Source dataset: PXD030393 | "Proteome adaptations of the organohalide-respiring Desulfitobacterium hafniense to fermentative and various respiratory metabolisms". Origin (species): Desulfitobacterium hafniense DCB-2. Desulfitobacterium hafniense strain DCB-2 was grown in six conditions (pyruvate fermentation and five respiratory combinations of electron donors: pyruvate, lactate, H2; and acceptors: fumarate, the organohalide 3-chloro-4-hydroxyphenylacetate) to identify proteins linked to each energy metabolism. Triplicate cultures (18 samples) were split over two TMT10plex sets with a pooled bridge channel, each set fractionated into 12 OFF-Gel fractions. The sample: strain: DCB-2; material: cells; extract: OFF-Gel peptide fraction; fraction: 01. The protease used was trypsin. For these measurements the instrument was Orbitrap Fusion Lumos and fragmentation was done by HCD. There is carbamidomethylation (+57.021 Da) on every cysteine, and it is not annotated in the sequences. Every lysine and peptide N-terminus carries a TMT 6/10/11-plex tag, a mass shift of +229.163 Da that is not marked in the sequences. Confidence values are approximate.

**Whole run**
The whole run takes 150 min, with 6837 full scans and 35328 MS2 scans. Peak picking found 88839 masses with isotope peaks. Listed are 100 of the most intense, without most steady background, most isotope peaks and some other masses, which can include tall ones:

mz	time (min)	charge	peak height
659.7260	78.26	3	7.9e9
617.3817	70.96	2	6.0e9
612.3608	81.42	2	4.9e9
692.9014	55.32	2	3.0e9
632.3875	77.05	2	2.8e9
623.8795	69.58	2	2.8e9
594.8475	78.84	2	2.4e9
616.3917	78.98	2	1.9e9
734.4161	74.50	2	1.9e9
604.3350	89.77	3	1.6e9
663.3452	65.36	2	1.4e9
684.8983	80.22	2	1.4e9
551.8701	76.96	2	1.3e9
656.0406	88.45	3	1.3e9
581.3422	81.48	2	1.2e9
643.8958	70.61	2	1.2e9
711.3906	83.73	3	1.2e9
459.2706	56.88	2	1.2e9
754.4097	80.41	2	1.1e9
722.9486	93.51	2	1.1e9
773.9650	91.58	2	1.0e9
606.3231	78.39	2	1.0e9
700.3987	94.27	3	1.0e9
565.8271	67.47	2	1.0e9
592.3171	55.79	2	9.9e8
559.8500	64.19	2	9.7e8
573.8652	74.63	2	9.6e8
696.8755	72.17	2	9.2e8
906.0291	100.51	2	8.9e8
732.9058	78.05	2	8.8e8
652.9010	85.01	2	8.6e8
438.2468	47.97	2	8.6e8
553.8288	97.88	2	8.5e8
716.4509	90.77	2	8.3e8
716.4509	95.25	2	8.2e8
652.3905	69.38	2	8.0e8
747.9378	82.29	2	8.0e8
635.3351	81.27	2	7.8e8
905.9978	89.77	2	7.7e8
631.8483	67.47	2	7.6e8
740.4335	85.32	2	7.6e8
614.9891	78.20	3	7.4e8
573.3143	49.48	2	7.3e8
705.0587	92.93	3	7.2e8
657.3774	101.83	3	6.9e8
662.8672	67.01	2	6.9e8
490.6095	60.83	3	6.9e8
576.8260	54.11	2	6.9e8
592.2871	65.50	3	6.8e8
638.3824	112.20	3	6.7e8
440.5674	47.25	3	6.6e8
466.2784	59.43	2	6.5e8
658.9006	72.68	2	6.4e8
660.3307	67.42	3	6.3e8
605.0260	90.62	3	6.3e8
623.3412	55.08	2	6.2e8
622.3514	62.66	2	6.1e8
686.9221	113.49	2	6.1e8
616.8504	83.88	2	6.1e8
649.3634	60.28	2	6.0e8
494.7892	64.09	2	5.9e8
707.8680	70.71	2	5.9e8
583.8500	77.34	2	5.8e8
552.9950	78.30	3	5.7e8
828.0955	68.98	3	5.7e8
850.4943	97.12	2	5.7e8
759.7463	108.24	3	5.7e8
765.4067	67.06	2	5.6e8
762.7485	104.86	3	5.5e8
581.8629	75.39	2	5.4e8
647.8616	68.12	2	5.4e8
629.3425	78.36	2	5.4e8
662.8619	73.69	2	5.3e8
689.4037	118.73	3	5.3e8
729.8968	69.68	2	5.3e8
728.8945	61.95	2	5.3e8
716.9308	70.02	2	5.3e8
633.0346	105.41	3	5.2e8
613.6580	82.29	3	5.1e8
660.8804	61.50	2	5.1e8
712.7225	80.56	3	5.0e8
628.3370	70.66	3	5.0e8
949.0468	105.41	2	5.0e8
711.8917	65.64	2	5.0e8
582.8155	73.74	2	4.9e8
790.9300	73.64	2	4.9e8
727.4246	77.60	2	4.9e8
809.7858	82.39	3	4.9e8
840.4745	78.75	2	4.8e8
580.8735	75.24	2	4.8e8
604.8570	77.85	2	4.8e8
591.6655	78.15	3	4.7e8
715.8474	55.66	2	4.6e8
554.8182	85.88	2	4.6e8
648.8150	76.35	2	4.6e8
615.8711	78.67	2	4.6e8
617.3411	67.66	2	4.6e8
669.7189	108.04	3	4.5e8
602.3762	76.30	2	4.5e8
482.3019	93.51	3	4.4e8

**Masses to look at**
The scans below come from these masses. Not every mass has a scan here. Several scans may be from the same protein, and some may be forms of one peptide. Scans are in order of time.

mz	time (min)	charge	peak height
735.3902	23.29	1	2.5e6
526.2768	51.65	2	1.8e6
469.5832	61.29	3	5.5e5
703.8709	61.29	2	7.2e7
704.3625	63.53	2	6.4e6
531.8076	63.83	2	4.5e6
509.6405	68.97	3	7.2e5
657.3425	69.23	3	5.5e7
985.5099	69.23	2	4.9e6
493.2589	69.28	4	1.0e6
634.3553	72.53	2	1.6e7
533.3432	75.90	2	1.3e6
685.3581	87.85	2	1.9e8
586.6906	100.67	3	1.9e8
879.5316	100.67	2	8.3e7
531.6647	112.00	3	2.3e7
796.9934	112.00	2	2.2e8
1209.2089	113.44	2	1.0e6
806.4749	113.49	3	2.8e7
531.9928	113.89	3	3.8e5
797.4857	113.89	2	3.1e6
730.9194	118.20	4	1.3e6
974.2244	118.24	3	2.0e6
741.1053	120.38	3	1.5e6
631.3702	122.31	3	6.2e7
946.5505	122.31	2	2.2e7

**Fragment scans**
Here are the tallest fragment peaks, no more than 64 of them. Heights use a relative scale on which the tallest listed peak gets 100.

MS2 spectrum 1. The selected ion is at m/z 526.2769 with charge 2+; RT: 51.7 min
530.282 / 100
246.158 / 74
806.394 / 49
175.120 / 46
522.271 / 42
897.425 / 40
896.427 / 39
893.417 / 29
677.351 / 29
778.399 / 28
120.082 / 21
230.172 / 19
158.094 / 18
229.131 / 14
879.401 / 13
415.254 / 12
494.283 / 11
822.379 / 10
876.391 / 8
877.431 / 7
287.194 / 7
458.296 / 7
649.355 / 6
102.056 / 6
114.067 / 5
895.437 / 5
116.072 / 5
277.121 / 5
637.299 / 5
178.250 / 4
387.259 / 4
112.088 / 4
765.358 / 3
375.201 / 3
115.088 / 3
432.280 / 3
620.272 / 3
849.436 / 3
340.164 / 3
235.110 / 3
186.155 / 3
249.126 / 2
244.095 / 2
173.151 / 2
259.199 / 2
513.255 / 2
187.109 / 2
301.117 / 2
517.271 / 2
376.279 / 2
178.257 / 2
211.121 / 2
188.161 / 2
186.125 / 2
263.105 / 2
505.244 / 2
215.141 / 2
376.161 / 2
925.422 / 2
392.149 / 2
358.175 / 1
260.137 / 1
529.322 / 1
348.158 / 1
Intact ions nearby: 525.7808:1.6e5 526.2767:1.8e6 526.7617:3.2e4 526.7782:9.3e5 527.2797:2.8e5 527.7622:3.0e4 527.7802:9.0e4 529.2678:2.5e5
Possible sequences:
- GQDFEAR (very strong, 99%)
From: Iron-containing alcohol dehydrogenase (Dhaf_0514, B8FUT5)
Matched peaks: 530.282 -> b3; 246.158 -> y2; 806.394 -> b5; 175.120 -> y1; 522.271 -> y4; 677.351 -> b4; 778.399 -> a5; 120.082 -> Imm-F; 230.172 -> cleaved tag; 158.094 -> y1-NH3; 229.131 -> y2-NH3; 415.254 -> b2; 877.431 -> b6; 287.194 -> b1; 649.355 -> a4; 102.056 -> Imm-E; 277.121 -> internal FE; 637.299 -> y5; 387.259 -> a2; 112.088 -> Imm-R-NH3; 765.358 -> y6; 375.201 -> y3; 620.272 -> y5-NH3; 849.436 -> a6; 235.110 -> internal DF-CO; 249.126 -> internal FE-CO; 244.095 -> internal QD; 259.199 -> a1; 513.255 -> b3-NH3; 517.271 -> parent-H2O++; 263.105 -> internal DF; 505.244 -> y4-NH3; 392.149 -> internal DFE; 358.175 -> y3-NH3; 348.158 -> internal FEA

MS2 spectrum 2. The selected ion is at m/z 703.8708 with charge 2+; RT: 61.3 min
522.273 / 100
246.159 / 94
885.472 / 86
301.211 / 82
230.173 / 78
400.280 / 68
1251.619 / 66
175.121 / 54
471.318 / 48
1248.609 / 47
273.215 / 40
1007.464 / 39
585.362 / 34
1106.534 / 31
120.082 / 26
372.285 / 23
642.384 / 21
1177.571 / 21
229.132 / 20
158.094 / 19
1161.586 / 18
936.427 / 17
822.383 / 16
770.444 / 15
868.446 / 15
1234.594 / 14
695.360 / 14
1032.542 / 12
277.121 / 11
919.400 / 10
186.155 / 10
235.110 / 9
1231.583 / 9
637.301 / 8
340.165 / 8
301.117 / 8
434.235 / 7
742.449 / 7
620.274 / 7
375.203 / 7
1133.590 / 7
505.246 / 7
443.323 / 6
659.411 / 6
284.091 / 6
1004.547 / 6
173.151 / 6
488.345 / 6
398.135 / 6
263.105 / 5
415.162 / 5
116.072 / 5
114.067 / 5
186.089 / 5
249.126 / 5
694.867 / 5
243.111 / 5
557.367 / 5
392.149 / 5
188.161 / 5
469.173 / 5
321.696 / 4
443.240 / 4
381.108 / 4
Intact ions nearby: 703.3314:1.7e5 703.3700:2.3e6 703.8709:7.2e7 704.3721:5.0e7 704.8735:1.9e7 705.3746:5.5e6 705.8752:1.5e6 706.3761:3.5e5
Against scan 1, this peptide measures about 355.19 Da heavier. Shared peaks include scan 1's y1, y2, y3, y4 and y5. Moved by the same mass: that scan's b1 to 642.384 (b5 here), b2 to 770.444 (b6 here), b3 to 885.472 (b7 here), b4 to 1032.542 (b8 here), b5 to 1161.586 (b9 here).
Possible sequences:
- AVANGQDFEAR (very strong, 99%)
From: Iron-containing alcohol dehydrogenase (Dhaf_0514, B8FUT5)
Matched peaks: 522.273 -> y4; 246.159 -> y2; 885.472 -> b7; 301.211 -> b1; 230.173 -> cleaved tag; 400.280 -> b2; 175.121 -> y1; 471.318 -> b3; 273.215 -> a1; 1007.464 -> y9; 585.362 -> b4; 1106.534 -> y10; 120.082 -> Imm-F; 372.285 -> a2; 642.384 -> b5; 229.132 -> y2-NH3; 158.094 -> y1-NH3; 1161.586 -> b9; 936.427 -> y8; 822.383 -> y7; 770.444 -> b6; 868.446 -> b7-NH3; 695.360 -> parent-NH3++; 1032.542 -> b8; 277.121 -> internal FE; 919.400 -> y8-NH3; 235.110 -> internal DF-CO; 637.301 -> y5; 301.117 -> internal GQD; 742.449 -> a6; 620.274 -> y5-NH3; 375.203 -> y3; 1133.590 -> a9; 505.246 -> y4-NH3; 443.323 -> a3; 1004.547 -> a8; 263.105 -> internal DF; 415.162 -> internal NGQD; 186.089 -> internal AN; 249.126 -> internal FE-CO; 694.867 -> parent-H2O++; 243.111 -> internal ANG; 557.367 -> a4; 392.149 -> internal DFE

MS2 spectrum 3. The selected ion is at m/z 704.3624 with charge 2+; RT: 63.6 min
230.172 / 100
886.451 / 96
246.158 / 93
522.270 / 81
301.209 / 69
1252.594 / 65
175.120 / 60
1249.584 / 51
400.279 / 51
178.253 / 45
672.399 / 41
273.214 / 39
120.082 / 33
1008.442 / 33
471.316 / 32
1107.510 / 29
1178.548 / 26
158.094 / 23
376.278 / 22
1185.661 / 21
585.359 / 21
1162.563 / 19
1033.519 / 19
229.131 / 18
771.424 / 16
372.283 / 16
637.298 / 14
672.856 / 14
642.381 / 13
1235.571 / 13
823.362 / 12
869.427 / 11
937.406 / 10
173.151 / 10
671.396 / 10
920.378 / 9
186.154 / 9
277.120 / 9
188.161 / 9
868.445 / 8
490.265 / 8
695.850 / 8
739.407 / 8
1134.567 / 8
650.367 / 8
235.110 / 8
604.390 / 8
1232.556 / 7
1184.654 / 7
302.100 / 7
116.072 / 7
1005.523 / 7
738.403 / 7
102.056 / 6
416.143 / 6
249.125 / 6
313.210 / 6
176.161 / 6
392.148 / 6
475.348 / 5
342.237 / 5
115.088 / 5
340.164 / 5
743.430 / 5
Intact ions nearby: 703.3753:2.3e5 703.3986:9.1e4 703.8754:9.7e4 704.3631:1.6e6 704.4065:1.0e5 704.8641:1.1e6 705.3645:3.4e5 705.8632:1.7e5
Compared with scan 2, this peptide measures about 0.98 Da heavier. The peaks in common include scan 2's b2, b3, b4, b5, y1, y2, y4 and y5. Shifted by that mass: that scan's b6 to 771.424, b7 to 886.451, b8 to 1033.519, b9 to 1162.563, y7 to 823.362.
Possible sequences:
- AVANGQ[+0.9840]DFEAR (very strong, 99%)
From: Iron-containing alcohol dehydrogenase (Dhaf_0514, B8FUT5)
Matched peaks: 230.172 -> cleaved tag; 886.451 -> b7; 246.158 -> y2; 522.270 -> y4; 301.209 -> b1; 175.120 -> y1; 400.279 -> b2; 273.214 -> a1; 120.082 -> Imm-F; 1008.442 -> y9; 471.316 -> b3; 1107.510 -> y10; 158.094 -> y1-NH3; 585.359 -> b4; 1162.563 -> b9; 1033.519 -> b8; 229.131 -> y2-NH3; 771.424 -> b6; 372.283 -> a2; 637.298 -> y5; 642.381 -> b5; 823.362 -> y7; 869.427 -> b7-NH3; 937.406 -> y8; 920.378 -> y8-NH3; 277.120 -> internal FE; 868.445 -> b7-H2O; 695.850 -> parent-NH3++; 1134.567 -> a9; 302.100 -> internal GQ[+0.9840]D; 1005.523 -> a8; 102.056 -> Imm-E; 416.143 -> internal NGQ[+0.9840]D; 249.125 -> internal FE-CO; 392.148 -> internal Q[+0.9840]DF; 743.430 -> a6

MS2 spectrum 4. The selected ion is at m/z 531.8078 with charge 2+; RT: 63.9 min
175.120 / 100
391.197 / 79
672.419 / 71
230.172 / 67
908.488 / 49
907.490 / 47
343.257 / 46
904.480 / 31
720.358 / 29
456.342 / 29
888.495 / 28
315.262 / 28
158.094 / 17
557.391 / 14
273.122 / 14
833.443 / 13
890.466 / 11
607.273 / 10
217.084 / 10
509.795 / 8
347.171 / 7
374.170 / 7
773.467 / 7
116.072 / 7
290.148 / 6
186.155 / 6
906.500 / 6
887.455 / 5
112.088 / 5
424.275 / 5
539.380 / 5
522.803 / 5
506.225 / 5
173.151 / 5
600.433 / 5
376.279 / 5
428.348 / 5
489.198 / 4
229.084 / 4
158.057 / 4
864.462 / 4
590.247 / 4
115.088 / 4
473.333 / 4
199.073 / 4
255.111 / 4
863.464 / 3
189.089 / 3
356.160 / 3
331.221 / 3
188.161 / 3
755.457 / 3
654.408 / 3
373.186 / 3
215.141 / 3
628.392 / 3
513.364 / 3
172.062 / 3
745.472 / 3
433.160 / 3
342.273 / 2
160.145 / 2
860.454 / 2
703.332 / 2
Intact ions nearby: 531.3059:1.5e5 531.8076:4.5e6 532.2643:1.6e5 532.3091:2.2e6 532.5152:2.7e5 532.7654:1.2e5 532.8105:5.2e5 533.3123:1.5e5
Possible sequences:
- IITDTDR (very strong, 99%)
From: Iron-containing alcohol dehydrogenase (Dhaf_0514, B8FUT5)
Matched peaks: 175.120 -> y1; 391.197 -> y3; 672.419 -> b4; 230.172 -> cleaved tag; 343.257 -> b1; 720.358 -> y6; 456.342 -> b2; 888.495 -> b6; 315.262 -> a1; 158.094 -> y1-NH3; 557.391 -> b3; 273.122 -> y2-NH3; 607.273 -> y5; 217.084 -> internal TD; 374.170 -> y3-NH3; 773.467 -> b5; 290.148 -> y2; 112.088 -> Imm-R-NH3; 539.380 -> b3-H2O; 522.803 -> parent-H2O++; 506.225 -> y4; 428.348 -> a2; 489.198 -> y4-NH3; 590.247 -> y5-NH3; 199.073 -> internal TD-H2O; 189.089 -> internal TD-CO; 755.457 -> b5-H2O; 654.408 -> b4-H2O; 373.186 -> y3-H2O; 215.141 -> internal IT; 745.472 -> a5; 433.160 -> internal TDTD; 703.332 -> y6-NH3

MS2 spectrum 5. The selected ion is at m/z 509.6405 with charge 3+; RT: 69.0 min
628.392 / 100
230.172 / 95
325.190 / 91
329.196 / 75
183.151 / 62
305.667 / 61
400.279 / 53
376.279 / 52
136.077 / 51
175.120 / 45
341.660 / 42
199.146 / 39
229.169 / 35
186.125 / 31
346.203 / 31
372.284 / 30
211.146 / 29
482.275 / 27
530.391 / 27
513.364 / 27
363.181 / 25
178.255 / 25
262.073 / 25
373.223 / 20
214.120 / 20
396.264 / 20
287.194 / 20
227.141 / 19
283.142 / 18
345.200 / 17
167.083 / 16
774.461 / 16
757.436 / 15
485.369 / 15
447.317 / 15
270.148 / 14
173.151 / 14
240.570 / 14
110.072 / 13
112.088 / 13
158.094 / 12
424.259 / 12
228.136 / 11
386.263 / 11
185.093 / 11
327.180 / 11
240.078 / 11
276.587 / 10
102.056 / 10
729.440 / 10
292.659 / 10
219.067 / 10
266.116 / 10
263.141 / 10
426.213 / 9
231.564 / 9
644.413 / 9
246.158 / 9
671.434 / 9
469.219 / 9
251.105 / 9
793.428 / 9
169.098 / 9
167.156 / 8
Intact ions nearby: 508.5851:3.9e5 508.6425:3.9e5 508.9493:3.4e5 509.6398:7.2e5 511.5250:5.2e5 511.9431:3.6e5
Possible sequences: no peptide assigned

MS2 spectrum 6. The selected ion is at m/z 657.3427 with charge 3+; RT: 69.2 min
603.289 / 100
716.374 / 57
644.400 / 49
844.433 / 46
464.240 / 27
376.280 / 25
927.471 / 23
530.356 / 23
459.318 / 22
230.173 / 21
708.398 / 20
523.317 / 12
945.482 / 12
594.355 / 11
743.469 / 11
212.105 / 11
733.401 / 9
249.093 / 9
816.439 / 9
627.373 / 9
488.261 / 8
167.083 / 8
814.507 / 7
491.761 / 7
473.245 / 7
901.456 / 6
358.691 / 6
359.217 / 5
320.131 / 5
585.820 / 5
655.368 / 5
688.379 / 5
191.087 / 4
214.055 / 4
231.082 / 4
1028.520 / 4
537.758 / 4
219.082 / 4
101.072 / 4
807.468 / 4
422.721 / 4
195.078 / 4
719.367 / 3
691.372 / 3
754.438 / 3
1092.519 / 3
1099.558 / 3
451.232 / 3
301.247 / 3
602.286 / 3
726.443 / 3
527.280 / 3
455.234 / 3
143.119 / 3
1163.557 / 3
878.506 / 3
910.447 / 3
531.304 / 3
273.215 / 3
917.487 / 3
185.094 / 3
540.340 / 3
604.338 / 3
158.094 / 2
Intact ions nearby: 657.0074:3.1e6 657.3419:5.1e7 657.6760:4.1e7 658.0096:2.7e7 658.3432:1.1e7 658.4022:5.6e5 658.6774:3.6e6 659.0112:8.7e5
Possible sequences:
- EEDLQTM[+15.9949]AVNAM[+15.9949]K (very strong, 99%)
From: Iron-containing alcohol dehydrogenase (Dhaf_0514, B8FUT5)
Matched peaks: 603.289 -> b3; 716.374 -> b4; 644.400 -> y4-CH4SO; 844.433 -> b5; 376.280 -> y1; 927.471 -> b6-H2O; 530.356 -> y3-CH4SO; 459.318 -> y2-CH4SO; 230.173 -> cleaved tag; 708.398 -> y4; 523.317 -> y2; 945.482 -> b6; 594.355 -> y3; 743.469 -> y5-CH4SO; 249.093 -> internal TM[+15.9949]; 816.439 -> a5; 488.261 -> b2; 814.507 -> y6-CH4SO; 359.217 -> b1; 320.131 -> internal TM[+15.9949]A; 688.379 -> a4; 191.087 -> internal M[+15.9949]A-CO; 231.082 -> internal TM[+15.9949]-H2O; 1028.520 -> b7-CH4SO; 219.082 -> internal M[+15.9949]A; 101.072 -> Imm-Q; 807.468 -> y5; 691.372 -> y4-NH3; 1092.519 -> b7; 1099.558 -> b8-CH4SO; 1163.557 -> b8; 878.506 -> y6; 917.487 -> a6

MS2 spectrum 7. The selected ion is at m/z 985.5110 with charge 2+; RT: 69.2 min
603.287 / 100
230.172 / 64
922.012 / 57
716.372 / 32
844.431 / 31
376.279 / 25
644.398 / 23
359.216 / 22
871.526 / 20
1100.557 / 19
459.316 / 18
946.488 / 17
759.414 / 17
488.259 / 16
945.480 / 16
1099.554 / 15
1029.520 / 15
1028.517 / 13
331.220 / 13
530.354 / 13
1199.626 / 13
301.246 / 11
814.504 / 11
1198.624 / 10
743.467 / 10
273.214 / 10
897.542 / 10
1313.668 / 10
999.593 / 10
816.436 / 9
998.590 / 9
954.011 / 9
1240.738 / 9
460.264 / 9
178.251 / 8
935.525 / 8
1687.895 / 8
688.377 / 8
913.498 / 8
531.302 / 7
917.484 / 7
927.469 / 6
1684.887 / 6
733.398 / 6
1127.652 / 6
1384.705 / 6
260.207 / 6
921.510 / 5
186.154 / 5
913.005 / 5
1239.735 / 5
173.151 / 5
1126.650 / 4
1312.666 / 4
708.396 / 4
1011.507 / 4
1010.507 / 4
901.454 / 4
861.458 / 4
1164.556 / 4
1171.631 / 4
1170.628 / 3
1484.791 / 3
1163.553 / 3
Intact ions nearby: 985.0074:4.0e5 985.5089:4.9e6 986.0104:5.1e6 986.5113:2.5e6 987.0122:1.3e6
The same neutral mass as scan 6, at another charge and at about the same time. Shared peaks include that scan's b2, b3, b4, b5, b6, b8, y1 and y4.
Possible sequences:
- EEDLQTM[+15.9949]AVNAM[+15.9949]K (very strong, 99%)
From: Iron-containing alcohol dehydrogenase (Dhaf_0514, B8FUT5)
Matched peaks: 603.287 -> b3; 230.172 -> cleaved tag; 716.372 -> b4; 844.431 -> b5; 376.279 -> y1; 644.398 -> y4-CH4SO; 359.216 -> b1; 1100.557 -> b8-CH4SO isotope; 459.316 -> y2-CH4SO; 946.488 -> b6 isotope; 488.259 -> b2; 945.480 -> b6; 1099.554 -> b8-CH4SO; 1029.520 -> b7-CH4SO isotope; 1028.517 -> b7-CH4SO; 331.220 -> a1; 530.354 -> y3-CH4SO; 1199.626 -> b9-CH4SO isotope; 814.504 -> y6-CH4SO; 1198.624 -> b9-CH4SO; 743.467 -> y5-CH4SO; 816.436 -> a5; 460.264 -> a2; 688.377 -> a4; 917.484 -> a6; 927.469 -> b6-H2O; 1312.666 -> b10-CH4SO; 708.396 -> y4; 1164.556 -> b8 isotope; 1163.553 -> b8

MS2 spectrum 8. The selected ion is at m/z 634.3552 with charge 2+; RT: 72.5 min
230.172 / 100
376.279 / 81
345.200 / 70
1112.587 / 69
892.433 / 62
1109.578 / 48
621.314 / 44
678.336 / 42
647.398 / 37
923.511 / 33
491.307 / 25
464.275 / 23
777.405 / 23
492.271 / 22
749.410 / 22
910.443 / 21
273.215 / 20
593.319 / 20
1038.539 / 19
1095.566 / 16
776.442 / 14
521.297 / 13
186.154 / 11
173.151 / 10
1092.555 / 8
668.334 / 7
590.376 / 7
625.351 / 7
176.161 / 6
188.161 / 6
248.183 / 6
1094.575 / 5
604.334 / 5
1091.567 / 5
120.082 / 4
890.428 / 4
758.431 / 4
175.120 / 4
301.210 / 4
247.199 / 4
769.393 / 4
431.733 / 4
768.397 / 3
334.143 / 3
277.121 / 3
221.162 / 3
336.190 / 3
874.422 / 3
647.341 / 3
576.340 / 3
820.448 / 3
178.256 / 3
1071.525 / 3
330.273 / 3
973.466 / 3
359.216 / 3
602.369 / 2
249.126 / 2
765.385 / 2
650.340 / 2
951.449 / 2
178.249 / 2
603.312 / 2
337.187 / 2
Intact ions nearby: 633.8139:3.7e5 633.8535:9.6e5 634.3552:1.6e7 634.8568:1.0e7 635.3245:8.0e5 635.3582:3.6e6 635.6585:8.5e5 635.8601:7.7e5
Possible sequences:
- DFEGVDK (very strong, 99%)
From: Iron-containing alcohol dehydrogenase (Dhaf_0514, B8FUT5)
Matched peaks: 230.172 -> cleaved tag; 376.279 -> y1; 345.200 -> b1; 892.433 -> b6; 621.314 -> b3; 678.336 -> b4; 647.398 -> y4; 923.511 -> y6; 491.307 -> y2; 464.275 -> a2; 777.405 -> b5; 492.271 -> b2; 749.410 -> a5; 593.319 -> a3; 776.442 -> y5; 590.376 -> y3; 625.351 -> parent-H2O++; 120.082 -> Imm-F; 758.431 -> y5-H2O; 334.143 -> internal FEG; 277.121 -> internal FE; 874.422 -> b6-H2O; 249.126 -> internal FE-CO; 650.340 -> a4

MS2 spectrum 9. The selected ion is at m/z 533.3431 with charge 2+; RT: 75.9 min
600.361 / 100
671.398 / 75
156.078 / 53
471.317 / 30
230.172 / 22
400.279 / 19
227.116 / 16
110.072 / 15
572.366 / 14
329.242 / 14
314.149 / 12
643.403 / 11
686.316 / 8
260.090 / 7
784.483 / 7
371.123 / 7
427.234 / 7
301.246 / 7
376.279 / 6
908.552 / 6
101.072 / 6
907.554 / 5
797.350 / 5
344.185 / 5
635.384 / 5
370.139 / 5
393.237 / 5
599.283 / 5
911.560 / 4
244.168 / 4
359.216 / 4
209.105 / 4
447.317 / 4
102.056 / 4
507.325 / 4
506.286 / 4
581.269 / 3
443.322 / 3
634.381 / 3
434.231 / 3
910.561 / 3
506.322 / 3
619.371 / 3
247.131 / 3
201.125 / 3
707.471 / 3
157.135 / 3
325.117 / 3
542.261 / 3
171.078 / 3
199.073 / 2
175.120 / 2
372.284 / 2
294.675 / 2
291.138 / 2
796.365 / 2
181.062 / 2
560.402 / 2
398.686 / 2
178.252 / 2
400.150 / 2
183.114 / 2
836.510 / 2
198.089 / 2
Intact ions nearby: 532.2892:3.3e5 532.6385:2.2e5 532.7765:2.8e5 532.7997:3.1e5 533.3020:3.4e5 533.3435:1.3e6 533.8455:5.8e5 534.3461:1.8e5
Possible sequences: no confident match

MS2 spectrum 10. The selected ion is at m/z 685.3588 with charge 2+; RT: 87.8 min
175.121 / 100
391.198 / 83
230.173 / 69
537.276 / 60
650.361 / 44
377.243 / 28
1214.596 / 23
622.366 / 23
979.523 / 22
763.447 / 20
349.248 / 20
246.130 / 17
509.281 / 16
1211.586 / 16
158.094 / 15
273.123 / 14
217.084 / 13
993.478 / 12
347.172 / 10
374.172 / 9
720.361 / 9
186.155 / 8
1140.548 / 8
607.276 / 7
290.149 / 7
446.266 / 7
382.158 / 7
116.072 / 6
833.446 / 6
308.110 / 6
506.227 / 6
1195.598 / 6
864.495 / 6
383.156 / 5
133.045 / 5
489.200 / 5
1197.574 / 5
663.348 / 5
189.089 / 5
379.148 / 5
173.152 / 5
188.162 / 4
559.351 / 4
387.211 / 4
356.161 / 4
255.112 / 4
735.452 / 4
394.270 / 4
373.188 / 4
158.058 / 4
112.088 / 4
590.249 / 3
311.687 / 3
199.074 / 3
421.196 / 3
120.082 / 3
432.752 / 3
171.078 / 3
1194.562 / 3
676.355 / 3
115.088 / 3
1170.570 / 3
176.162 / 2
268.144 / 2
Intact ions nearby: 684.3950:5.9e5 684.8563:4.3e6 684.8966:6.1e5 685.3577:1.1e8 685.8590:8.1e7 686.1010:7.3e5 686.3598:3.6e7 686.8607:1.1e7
Relative to scan 4, this peptide measures about 307.10 Da heavier. Recurring here: that scan's y1, y2, y3, y4, y5 and y6. Moved by the same mass: scan 4's b1 to 650.361 (b3 here), b2 to 763.447 (b4 here), b3 to 864.495 (b5 here), b4 to 979.523 (b6 here), b6 to 1195.598 (b8 here).
Possible sequences:
- FCIITDTDR (very strong, 99%)
From: Iron-containing alcohol dehydrogenase (Dhaf_0514, B8FUT5)
Matched peaks: 175.121 -> y1; 391.198 -> y3; 230.173 -> cleaved tag; 537.276 -> b2; 650.361 -> b3; 377.243 -> b1; 622.366 -> a3; 979.523 -> b6; 763.447 -> b4; 349.248 -> a1; 509.281 -> a2; 158.094 -> y1-NH3; 273.123 -> y2-NH3; 217.084 -> internal TD; 993.478 -> y8; 374.172 -> y3-NH3; 720.361 -> y6; 607.276 -> y5; 290.149 -> y2; 833.446 -> y7; 506.227 -> y4; 1195.598 -> b8; 864.495 -> b5; 133.045 -> Imm-C(cam); 489.200 -> y4-NH3; 189.089 -> internal TD-CO; 387.211 -> internal CII; 735.452 -> a4; 373.188 -> y3-H2O; 112.088 -> Imm-R-NH3; 590.249 -> y5-NH3; 199.074 -> internal TD-H2O; 120.082 -> Imm-F; 676.355 -> parent-H2O++

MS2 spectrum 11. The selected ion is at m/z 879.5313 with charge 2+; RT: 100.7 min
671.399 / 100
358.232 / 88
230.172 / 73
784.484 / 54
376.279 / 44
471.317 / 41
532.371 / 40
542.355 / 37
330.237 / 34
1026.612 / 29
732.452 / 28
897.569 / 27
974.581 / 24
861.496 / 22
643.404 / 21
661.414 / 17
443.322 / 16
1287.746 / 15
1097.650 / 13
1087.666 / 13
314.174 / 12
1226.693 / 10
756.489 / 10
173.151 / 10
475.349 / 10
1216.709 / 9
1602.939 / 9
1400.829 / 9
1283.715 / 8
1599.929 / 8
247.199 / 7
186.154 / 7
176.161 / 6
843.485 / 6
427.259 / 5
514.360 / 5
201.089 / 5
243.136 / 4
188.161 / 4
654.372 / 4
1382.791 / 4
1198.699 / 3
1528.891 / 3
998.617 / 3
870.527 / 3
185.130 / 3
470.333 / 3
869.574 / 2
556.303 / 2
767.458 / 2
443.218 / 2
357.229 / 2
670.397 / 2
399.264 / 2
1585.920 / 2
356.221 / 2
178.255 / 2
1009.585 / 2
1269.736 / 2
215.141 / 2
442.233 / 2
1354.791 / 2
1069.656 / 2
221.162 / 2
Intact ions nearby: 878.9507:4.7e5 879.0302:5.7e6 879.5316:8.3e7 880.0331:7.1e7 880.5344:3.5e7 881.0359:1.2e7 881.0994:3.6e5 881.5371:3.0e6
Possible sequences:
- QIAEIIEAEGVK (very strong, 99%)
From: Iron-containing alcohol dehydrogenase (Dhaf_0514, B8FUT5)
Matched peaks: 671.399 -> b4; 358.232 -> b1; 230.172 -> cleaved tag; 784.484 -> b5; 376.279 -> y1; 471.317 -> b2; 532.371 -> y3; 542.355 -> b3; 330.237 -> a1; 1026.612 -> b7; 732.452 -> y5; 897.569 -> b6; 974.581 -> y7; 861.496 -> y6; 643.404 -> y4-H2O; 661.414 -> y4; 443.322 -> a2; 1287.746 -> y10; 1097.650 -> b8; 1087.666 -> y8; 314.174 -> internal IAE; 1226.693 -> b9; 756.489 -> a5; 475.349 -> y2; 1216.709 -> y9; 1400.829 -> y11; 1283.715 -> b10; 843.485 -> y6-H2O; 427.259 -> internal IAEI; 514.360 -> a3; 201.089 -> internal AE; 243.136 -> internal EI; 654.372 -> b4-NH3; 1382.791 -> b11; 1198.699 -> y9-H2O; 998.617 -> a7; 870.527 -> parent-H2O++; 185.130 -> internal IA; 869.574 -> a6; 767.458 -> b5-NH3; 443.218 -> internal IEAE; 356.221 -> internal EII; 1009.585 -> b7-NH3; 1269.736 -> y10-H2O; 215.141 -> internal EI-CO; 1354.791 -> a11; 1069.656 -> y8-H2O

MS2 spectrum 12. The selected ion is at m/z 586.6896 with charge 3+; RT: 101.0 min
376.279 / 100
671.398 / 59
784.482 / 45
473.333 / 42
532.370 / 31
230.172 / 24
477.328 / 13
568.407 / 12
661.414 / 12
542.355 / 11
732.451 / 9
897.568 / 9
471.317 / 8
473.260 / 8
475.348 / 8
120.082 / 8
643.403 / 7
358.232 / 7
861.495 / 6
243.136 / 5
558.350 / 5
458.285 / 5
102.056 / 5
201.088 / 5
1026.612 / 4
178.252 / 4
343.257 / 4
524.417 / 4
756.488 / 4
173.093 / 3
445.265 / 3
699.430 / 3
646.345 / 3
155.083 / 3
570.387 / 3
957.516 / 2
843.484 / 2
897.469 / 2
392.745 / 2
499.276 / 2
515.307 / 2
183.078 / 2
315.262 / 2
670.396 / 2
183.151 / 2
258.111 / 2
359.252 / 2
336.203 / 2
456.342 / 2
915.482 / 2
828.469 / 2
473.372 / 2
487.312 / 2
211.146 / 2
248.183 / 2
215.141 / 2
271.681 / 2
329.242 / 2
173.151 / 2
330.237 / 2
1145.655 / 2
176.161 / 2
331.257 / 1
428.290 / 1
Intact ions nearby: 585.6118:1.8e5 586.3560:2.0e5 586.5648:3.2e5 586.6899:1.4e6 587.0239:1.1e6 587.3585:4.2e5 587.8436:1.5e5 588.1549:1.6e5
Same neutral mass as scan 11, in a different charge state and at about the same time. The peaks in common include scan 11's b6, b7, y1, y2, y3, y4, y5 and y6.
Possible sequences:
- QIAEIIEAEGVK (very strong, 99%)
From: Iron-containing alcohol dehydrogenase (Dhaf_0514, B8FUT5)
Matched peaks: 376.279 -> y1; 671.398 -> b4; 784.482 -> b5; 532.370 -> y3; 230.172 -> cleaved tag; 661.414 -> y4; 542.355 -> b3; 732.451 -> y5; 897.568 -> b6; 471.317 -> b2; 475.348 -> y2; 643.403 -> y4-H2O; 358.232 -> b1; 861.495 -> y6; 243.136 -> internal EI; 102.056 -> Imm-E; 201.088 -> internal AE; 1026.612 -> b7; 756.488 -> a5; 173.093 -> internal AE-CO; 843.484 -> y6-H2O; 183.078 -> internal AE-H2O; 258.111 -> internal AEG; 359.252 -> y1-NH3; 215.141 -> internal EI-CO; 330.237 -> a1

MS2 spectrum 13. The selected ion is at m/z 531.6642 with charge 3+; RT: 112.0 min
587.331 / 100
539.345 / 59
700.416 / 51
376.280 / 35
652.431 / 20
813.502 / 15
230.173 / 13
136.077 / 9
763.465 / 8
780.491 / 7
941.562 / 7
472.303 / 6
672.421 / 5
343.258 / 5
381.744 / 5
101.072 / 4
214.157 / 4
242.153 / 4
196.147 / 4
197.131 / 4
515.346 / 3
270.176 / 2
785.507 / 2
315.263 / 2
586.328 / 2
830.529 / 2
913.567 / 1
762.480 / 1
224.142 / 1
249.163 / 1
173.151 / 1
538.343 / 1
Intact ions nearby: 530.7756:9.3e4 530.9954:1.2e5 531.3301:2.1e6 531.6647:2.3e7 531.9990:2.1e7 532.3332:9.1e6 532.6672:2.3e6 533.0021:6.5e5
Possible sequences:
- LEDIIQIYK (very strong, 99%)
From: Iron-containing alcohol dehydrogenase (Dhaf_0514, B8FUT5)
Matched peaks: 587.331 -> b3; 539.345 -> y2; 700.416 -> b4; 376.280 -> y1; 652.431 -> y3; 813.502 -> b5; 230.173 -> cleaved tag; 136.077 -> Imm-Y; 763.465 -> y4-NH3; 780.491 -> y4; 941.562 -> b6; 472.303 -> b2; 672.421 -> a4; 343.258 -> b1; 101.072 -> Imm-Q; 214.157 -> internal IQ-CO; 242.153 -> internal IQ; 270.176 -> y2++; 785.507 -> a5; 315.263 -> a1; 913.567 -> a6; 762.480 -> y4-H2O

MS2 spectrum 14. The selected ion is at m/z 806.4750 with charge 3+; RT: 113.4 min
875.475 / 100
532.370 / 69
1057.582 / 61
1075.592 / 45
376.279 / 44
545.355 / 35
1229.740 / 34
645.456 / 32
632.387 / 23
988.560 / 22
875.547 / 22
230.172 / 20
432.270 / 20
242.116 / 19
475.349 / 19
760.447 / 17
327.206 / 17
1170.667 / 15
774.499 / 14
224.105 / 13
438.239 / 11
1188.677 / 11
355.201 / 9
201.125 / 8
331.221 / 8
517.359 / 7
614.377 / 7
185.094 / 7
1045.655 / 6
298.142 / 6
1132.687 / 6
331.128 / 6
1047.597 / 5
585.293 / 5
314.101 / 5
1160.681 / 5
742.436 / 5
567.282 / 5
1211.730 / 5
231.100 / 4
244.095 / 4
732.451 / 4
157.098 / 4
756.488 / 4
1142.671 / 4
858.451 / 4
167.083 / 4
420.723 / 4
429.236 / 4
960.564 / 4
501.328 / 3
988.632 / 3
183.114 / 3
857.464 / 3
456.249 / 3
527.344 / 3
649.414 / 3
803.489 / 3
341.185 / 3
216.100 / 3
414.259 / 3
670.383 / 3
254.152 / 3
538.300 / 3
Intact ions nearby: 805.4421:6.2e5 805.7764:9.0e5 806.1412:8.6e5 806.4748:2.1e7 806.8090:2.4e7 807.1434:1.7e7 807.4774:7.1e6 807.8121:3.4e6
Possible sequences:
- TTLSQDISIPSGLTELGVK (very strong, 99%)
From: Iron-containing alcohol dehydrogenase (Dhaf_0514, B8FUT5)
Matched peaks: 875.475 -> b6; 532.370 -> y3; 1057.582 -> b8-H2O; 1075.592 -> b8; 376.279 -> y1; 545.355 -> b3; 1229.740 -> y10; 645.456 -> y4; 632.387 -> b4; 988.560 -> b7; 875.547 -> y6; 230.172 -> cleaved tag; 432.270 -> b2; 242.116 -> internal PSG; 475.349 -> y2; 760.447 -> b5; 1170.667 -> b9-H2O; 774.499 -> y5; 224.105 -> internal PSG-H2O; 1188.677 -> b9; 355.201 -> internal IPSG; 201.125 -> internal LS; 331.221 -> b1; 517.359 -> a3; 614.377 -> b4-H2O; 185.094 -> internal PS; 1045.655 -> y8; 1132.687 -> y9; 331.128 -> internal SQD; 1047.597 -> a8; 585.293 -> internal PSGLTE; 1160.681 -> a9; 742.436 -> b5-H2O; 1211.730 -> y10-H2O; 231.100 -> internal TE; 244.095 -> internal QD; 732.451 -> a5; 157.098 -> internal GV; 756.488 -> y5-H2O; 858.451 -> b6-NH3; 167.083 -> internal PS-H2O; 429.236 -> internal DISI; 960.564 -> a7; 988.632 -> y7; 183.114 -> internal LS-H2O; 857.464 -> b6-H2O; 456.249 -> internal PSGLT; 527.344 -> b3-H2O; 216.100 -> internal SQ; 414.259 -> b2-H2O

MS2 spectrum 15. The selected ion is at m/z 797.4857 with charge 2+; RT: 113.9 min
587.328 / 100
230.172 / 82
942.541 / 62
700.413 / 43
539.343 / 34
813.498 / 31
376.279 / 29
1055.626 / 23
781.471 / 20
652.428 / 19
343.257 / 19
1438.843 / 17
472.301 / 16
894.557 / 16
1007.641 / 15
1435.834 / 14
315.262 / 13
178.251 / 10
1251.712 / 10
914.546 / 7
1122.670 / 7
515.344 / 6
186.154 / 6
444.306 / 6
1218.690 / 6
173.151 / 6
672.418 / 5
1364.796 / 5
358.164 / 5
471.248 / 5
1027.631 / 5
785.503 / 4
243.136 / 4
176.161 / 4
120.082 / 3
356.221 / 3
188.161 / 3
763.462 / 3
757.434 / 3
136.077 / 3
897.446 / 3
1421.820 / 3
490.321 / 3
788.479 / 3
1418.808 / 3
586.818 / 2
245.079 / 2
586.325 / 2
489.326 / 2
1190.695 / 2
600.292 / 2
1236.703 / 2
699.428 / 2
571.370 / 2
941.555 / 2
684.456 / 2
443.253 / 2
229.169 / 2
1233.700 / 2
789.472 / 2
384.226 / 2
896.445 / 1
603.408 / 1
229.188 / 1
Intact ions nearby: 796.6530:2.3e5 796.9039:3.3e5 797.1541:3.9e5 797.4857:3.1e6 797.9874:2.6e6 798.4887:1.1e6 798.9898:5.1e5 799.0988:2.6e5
Relative to scan 13, this peptide measures about 0.99 Da heavier. Recurring here: that scan's b1, b2, b3, b4, b5, y1, y2 and y3. Shifted by that mass: that scan's b6 to 942.541, y4 to 781.471.
Possible sequences:
- LEDIIQ[+0.9840]IYK (very strong, 99%)
From: Iron-containing alcohol dehydrogenase (Dhaf_0514, B8FUT5)
Matched peaks: 587.328 -> b3; 230.172 -> cleaved tag; 942.541 -> b6; 700.413 -> b4; 539.343 -> y2; 813.498 -> b5; 376.279 -> y1; 1055.626 -> b7; 781.471 -> y4; 652.428 -> y3; 343.257 -> b1; 472.301 -> b2; 894.557 -> y5; 1007.641 -> y6; 315.262 -> a1; 1251.712 -> y8; 914.546 -> a6; 1122.670 -> y7; 444.306 -> a2; 1218.690 -> b8; 672.418 -> a4; 358.164 -> internal EDI; 471.248 -> internal EDII; 1027.631 -> a7; 785.503 -> a5; 243.136 -> internal IQ[+0.9840]; 356.221 -> internal IIQ[+0.9840]; 763.462 -> y4-H2O; 136.077 -> Imm-Y; 788.479 -> parent-H2O++; 245.079 -> internal ED; 1190.695 -> a8; 1233.700 -> y8-H2O

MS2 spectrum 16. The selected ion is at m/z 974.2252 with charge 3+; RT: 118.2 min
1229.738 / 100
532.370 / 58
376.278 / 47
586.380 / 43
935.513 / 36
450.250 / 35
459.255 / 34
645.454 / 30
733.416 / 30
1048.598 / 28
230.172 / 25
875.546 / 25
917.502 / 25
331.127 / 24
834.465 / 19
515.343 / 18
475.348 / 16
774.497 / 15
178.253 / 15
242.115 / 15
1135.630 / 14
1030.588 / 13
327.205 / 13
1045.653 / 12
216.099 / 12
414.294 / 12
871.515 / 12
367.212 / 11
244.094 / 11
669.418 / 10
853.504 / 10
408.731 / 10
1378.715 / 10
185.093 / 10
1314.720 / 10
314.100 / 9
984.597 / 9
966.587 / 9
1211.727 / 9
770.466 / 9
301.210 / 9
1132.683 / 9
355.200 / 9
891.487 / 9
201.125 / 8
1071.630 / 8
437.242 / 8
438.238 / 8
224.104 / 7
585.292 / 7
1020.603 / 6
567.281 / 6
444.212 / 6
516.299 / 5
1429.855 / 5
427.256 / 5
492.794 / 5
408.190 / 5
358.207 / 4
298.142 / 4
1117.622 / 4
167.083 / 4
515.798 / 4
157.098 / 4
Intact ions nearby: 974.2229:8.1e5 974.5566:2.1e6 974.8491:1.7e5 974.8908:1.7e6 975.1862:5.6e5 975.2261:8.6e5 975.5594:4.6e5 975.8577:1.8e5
Against scan 14, the neutral mass is about 503.25 Da heavier. The peaks in common include that scan's y2, y3, y4, y5, y6, y8, y9 and y10. Moved by the same mass: scan 14's b1 to 834.465 (b6 here), b2 to 935.513 (b7 here), b3 to 1048.598 (b8 here), b4 to 1135.630 (b9 here), b6 to 1378.715 (b11 here).
Possible sequences:
- ALTAM[+15.9949]TTLSQDISIPSGLTELGVK (very strong, 99%)
From: Iron-containing alcohol dehydrogenase (Dhaf_0514, B8FUT5)
Matched peaks: 1229.738 -> y10; 532.370 -> y3; 376.278 -> y1; 586.380 -> b4; 935.513 -> b7; 645.454 -> y4; 733.416 -> b5; 1048.598 -> b8; 230.172 -> cleaved tag; 875.546 -> y6; 917.502 -> b7-H2O; 331.127 -> internal SQD; 834.465 -> b6; 515.343 -> b3; 475.348 -> y2; 774.497 -> y5; 242.115 -> internal PSG; 1135.630 -> b9; 1030.588 -> b8-H2O; 1045.653 -> y8; 216.099 -> internal SQ; 414.294 -> b2; 871.515 -> b7-CH4SO; 244.094 -> internal QD; 669.418 -> b5-CH4SO; 1378.715 -> b11; 185.093 -> internal PS; 1314.720 -> b11-CH4SO; 984.597 -> b8-CH4SO; 1211.727 -> y10-H2O; 770.466 -> b6-CH4SO; 301.210 -> b1; 1132.683 -> y9; 355.200 -> internal IPSG; 201.125 -> internal LS; 1071.630 -> b9-CH4SO; 224.104 -> internal PSG-H2O; 585.292 -> internal PSGLTE; 1020.603 -> a8; 444.212 -> internal LSQD; 1429.855 -> y12; 1117.622 -> b9-H2O; 167.083 -> internal PS-H2O; 157.098 -> internal GV

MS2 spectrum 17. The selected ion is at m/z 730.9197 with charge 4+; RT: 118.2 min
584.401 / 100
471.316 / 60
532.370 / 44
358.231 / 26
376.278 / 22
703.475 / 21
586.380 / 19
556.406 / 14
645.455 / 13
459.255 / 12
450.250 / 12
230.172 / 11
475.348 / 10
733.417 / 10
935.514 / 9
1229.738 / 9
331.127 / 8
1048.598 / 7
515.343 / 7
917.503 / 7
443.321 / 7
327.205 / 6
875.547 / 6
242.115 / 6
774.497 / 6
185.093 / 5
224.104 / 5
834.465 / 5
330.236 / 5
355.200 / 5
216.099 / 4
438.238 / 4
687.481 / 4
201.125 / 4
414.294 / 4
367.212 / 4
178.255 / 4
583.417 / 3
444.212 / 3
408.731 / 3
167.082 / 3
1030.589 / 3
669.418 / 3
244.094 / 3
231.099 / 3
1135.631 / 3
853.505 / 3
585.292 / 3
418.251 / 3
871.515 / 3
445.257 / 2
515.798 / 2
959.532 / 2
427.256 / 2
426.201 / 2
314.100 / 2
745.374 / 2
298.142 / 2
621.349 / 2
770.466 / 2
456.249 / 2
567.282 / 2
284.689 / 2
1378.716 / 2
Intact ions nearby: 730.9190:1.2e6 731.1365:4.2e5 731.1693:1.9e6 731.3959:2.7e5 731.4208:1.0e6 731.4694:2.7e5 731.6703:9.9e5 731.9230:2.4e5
Same neutral mass as scan 16, in a different charge state and at about the same time. Shared peaks include that scan's b11, y1, y2, y3, y4, y5, y6 and y10.
Possible sequences:
- ALTAM[+15.9949]TTLSQDISIPSGLTELGVK (very strong, 99%)
From: Iron-containing alcohol dehydrogenase (Dhaf_0514, B8FUT5)
Matched peaks: 532.370 -> y3; 376.278 -> y1; 586.380 -> b4; 645.455 -> y4; 230.172 -> cleaved tag; 475.348 -> y2; 733.417 -> b5; 935.514 -> b7; 1229.738 -> y10; 331.127 -> internal SQD; 1048.598 -> b8; 515.343 -> b3; 917.503 -> b7-H2O; 875.547 -> y6; 242.115 -> internal PSG; 774.497 -> y5; 224.104 -> internal PSG-H2O; 834.465 -> b6; 355.200 -> internal IPSG; 414.294 -> b2; 444.212 -> internal LSQD; 1030.589 -> b8-H2O; 669.418 -> b5-CH4SO; 1135.631 -> b9; 585.292 -> internal PSGLTE; 871.515 -> b7-CH4SO; 770.466 -> b6-CH4SO; 456.249 -> internal PSGLT; 1378.716 -> b11

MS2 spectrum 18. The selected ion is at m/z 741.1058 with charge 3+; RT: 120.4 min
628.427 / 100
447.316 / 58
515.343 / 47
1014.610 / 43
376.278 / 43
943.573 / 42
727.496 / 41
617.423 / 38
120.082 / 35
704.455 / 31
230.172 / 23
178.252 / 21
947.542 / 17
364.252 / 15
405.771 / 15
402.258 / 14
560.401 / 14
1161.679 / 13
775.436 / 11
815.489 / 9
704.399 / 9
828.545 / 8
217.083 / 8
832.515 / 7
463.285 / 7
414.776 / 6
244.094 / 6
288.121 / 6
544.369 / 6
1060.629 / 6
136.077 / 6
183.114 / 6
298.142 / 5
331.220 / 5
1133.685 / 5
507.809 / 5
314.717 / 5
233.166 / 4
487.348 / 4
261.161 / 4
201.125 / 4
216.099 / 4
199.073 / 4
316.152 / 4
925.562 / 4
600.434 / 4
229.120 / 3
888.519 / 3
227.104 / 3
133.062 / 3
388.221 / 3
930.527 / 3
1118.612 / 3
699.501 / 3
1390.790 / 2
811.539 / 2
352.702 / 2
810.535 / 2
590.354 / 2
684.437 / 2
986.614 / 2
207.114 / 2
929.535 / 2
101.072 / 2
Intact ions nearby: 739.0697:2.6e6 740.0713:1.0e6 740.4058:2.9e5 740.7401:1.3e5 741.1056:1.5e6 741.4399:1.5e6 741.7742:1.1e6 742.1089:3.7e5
Possible sequences:
- TALLVTDAFLN[+0.9840]QSGLAK (strong, 95%)
From: Iron-containing alcohol dehydrogenase (Dhaf_0514, B8FUT5)
Matched peaks: 628.427 -> b4; 447.316 -> y2; 515.343 -> b3; 1014.610 -> b8; 376.278 -> y1; 943.573 -> b7; 727.496 -> b5; 617.423 -> y4; 120.082 -> Imm-F; 704.455 -> y5; 230.172 -> cleaved tag; 947.542 -> y7; 402.258 -> b2; 560.401 -> y3; 1161.679 -> b9; 815.489 -> y6-NH3; 828.545 -> b6; 217.083 -> internal TD; 832.515 -> y6; 244.094 -> internal N[+0.9840]Q; 288.121 -> internal TDA; 1060.629 -> y8; 183.114 -> internal VT-H2O; 298.142 -> internal VTD-H2O; 331.220 -> b1; 1133.685 -> a9; 233.166 -> internal FL-CO; 487.348 -> a3; 261.161 -> internal FL; 201.125 -> internal VT; 216.099 -> internal QS; 199.073 -> internal TD-H2O; 316.152 -> internal VTD; 925.562 -> b7-H2O; 600.434 -> a4; 229.120 -> internal LN[+0.9840]; 699.501 -> a5; 811.539 -> b6-H2O isotope; 810.535 -> b6-H2O; 986.614 -> a8; 929.535 -> y7-H2O; 101.072 -> Imm-Q

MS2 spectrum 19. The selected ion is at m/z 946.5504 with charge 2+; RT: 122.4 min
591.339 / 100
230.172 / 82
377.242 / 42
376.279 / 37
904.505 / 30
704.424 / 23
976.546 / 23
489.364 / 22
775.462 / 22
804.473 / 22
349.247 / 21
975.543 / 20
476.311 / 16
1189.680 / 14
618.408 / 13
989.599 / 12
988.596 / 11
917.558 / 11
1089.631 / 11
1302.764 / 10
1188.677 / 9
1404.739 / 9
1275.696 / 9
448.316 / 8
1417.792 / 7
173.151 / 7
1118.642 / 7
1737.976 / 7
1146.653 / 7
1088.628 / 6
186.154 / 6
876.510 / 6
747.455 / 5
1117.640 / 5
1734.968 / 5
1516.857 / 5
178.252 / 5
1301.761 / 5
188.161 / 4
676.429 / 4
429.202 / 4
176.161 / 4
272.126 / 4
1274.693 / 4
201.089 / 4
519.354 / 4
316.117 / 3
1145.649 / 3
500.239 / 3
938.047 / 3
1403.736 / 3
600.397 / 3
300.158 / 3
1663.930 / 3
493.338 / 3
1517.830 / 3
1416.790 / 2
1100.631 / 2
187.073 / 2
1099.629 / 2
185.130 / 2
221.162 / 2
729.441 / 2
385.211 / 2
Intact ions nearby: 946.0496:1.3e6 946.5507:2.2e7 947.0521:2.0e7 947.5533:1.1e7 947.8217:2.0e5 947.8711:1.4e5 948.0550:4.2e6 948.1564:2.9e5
Possible sequences:
- FVDIAEALGEEIK (very strong, 99%)
From: Iron-containing alcohol dehydrogenase (Dhaf_0514, B8FUT5)
Matched peaks: 591.339 -> b3; 230.172 -> cleaved tag; 377.242 -> b1; 376.279 -> y1; 904.505 -> b6; 704.424 -> b4; 976.546 -> b7 isotope; 489.364 -> y2; 775.462 -> b5; 804.473 -> y5; 349.247 -> a1; 975.543 -> b7; 476.311 -> b2; 618.408 -> y3; 989.599 -> y7 isotope; 988.596 -> y7; 917.558 -> y6; 1188.677 -> y9; 448.316 -> a2; 1118.642 -> y8 isotope; 1088.628 -> b8; 876.510 -> a6; 747.455 -> y4; 1117.640 -> y8; 1301.761 -> y10; 676.429 -> a4; 429.202 -> internal DIAE; 272.126 -> internal AEA; 1274.693 -> b10; 201.089 -> internal AE; 316.117 -> internal GEE; 1145.649 -> b9; 1403.736 -> b11; 600.397 -> y3-H2O; 300.158 -> internal DIA; 1416.790 -> y11; 1100.631 -> y8-H2O isotope; 187.073 -> internal GE; 1099.629 -> y8-H2O; 185.130 -> internal IA; 729.441 -> y4-H2O; 385.211 -> internal IAEA

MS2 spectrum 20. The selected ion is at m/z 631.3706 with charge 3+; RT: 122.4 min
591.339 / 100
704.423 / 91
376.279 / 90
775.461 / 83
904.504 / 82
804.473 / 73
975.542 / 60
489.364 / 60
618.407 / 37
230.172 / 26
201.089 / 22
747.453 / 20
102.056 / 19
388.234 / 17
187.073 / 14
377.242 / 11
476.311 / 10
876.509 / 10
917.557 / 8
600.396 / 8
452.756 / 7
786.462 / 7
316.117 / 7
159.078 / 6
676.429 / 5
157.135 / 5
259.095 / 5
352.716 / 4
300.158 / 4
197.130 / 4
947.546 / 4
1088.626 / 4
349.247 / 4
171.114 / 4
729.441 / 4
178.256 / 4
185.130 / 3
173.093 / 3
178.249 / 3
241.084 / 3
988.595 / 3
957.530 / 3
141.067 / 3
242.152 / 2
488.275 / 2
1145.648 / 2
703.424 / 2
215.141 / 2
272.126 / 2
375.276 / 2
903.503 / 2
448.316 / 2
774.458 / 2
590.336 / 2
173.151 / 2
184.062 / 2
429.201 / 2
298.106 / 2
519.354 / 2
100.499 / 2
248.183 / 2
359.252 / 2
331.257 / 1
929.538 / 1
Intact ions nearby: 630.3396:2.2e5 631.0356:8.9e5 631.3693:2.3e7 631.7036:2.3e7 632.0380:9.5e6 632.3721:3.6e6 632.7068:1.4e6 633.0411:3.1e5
Same neutral mass as scan 19, in a different charge state and at about the same time. The peaks in common include scan 19's b9, y1, y2, y3, y4, y5, y6 and y7.
Possible sequences:
- FVDIAEALGEEIK (very strong, 99%)
From: Iron-containing alcohol dehydrogenase (Dhaf_0514, B8FUT5)
Matched peaks: 591.339 -> b3; 704.423 -> b4; 376.279 -> y1; 775.461 -> b5; 904.504 -> b6; 804.473 -> y5; 975.542 -> b7; 489.364 -> y2; 618.407 -> y3; 230.172 -> cleaved tag; 201.089 -> internal AE; 747.453 -> y4; 102.056 -> Imm-E; 187.073 -> internal GE; 377.242 -> b1; 476.311 -> b2; 876.509 -> a6; 917.557 -> y6; 600.396 -> y3-H2O; 786.462 -> y5-H2O; 316.117 -> internal GEE; 159.078 -> internal GE-CO; 676.429 -> a4; 157.135 -> internal IA-CO; 259.095 -> internal EE; 300.158 -> internal DIA; 947.546 -> a7; 1088.626 -> b8; 349.247 -> a1; 171.114 -> internal LG; 729.441 -> y4-H2O; 185.130 -> internal IA; 173.093 -> internal AE-CO; 241.084 -> internal EE-H2O; 988.595 -> y7; 957.530 -> b7-H2O; 242.152 -> internal ALG; 1145.648 -> b9; 272.126 -> internal AEA; 448.316 -> a2; 429.201 -> internal DIAE; 298.106 -> internal GEE-H2O; 359.252 -> y1-NH3

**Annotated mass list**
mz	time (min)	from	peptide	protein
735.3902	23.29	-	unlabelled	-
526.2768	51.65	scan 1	GQDFEAR	Iron-containing alcohol dehydrogenase (B8FUT5)
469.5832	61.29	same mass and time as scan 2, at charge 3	AVANGQDFEAR	Iron-containing alcohol dehydrogenase (B8FUT5)
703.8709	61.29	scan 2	AVANGQDFEAR	Iron-containing alcohol dehydrogenase (B8FUT5)
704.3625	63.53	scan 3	AVANGQ[+0.9840]DFEAR	Iron-containing alcohol dehydrogenase (B8FUT5)
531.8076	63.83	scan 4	IITDTDR	Iron-containing alcohol dehydrogenase (B8FUT5)
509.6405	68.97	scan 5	unlabelled	-
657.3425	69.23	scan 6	EEDLQTM[+15.9949]AVNAM[+15.9949]K	Iron-containing alcohol dehydrogenase (B8FUT5)
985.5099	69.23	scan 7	EEDLQTM[+15.9949]AVNAM[+15.9949]K	Iron-containing alcohol dehydrogenase (B8FUT5)
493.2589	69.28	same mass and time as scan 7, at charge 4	EEDLQTM[+15.9949]AVNAM[+15.9949]K	Iron-containing alcohol dehydrogenase (B8FUT5)
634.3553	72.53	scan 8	DFEGVDK	Iron-containing alcohol dehydrogenase (B8FUT5)
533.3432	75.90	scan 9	unlabelled	-
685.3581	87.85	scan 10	FCIITDTDR	Iron-containing alcohol dehydrogenase (B8FUT5)
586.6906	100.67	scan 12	QIAEIIEAEGVK	Iron-containing alcohol dehydrogenase (B8FUT5)
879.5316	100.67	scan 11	QIAEIIEAEGVK	Iron-containing alcohol dehydrogenase (B8FUT5)
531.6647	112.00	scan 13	LEDIIQIYK	Iron-containing alcohol dehydrogenase (B8FUT5)
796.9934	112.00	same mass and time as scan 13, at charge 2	LEDIIQIYK	Iron-containing alcohol dehydrogenase (B8FUT5)
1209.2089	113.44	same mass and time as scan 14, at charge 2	TTLSQDISIPSGLTELGVK	Iron-containing alcohol dehydrogenase (B8FUT5)
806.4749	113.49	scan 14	TTLSQDISIPSGLTELGVK	Iron-containing alcohol dehydrogenase (B8FUT5)
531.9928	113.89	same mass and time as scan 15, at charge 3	LEDIIQ[+0.9840]IYK	Iron-containing alcohol dehydrogenase (B8FUT5)
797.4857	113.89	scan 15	LEDIIQ[+0.9840]IYK	Iron-containing alcohol dehydrogenase (B8FUT5)
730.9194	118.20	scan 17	ALTAM[+15.9949]TTLSQDISIPSGLTELGVK	Iron-containing alcohol dehydrogenase (B8FUT5)
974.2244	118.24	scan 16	ALTAM[+15.9949]TTLSQDISIPSGLTELGVK	Iron-containing alcohol dehydrogenase (B8FUT5)
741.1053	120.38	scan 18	TALLVTDAFLN[+0.9840]QSGLAK	Iron-containing alcohol dehydrogenase (B8FUT5)
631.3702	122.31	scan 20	FVDIAEALGEEIK	Iron-containing alcohol dehydrogenase (B8FUT5)
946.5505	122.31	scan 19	FVDIAEALGEEIK	Iron-containing alcohol dehydrogenase (B8FUT5)

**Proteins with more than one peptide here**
- Scans 1, 2, 3, 4, 6, 7, 8, 10, 11, 12, 13, 14, 15, 16, 17, 18, 19 and 20: 12 peptides of Iron-containing alcohol dehydrogenase (Dhaf_0514, B8FUT5). These scans cover residues 37-65, 123-129, 153-161, 234-244, 304-316, 327-363 and 376-384 of its 387 residues.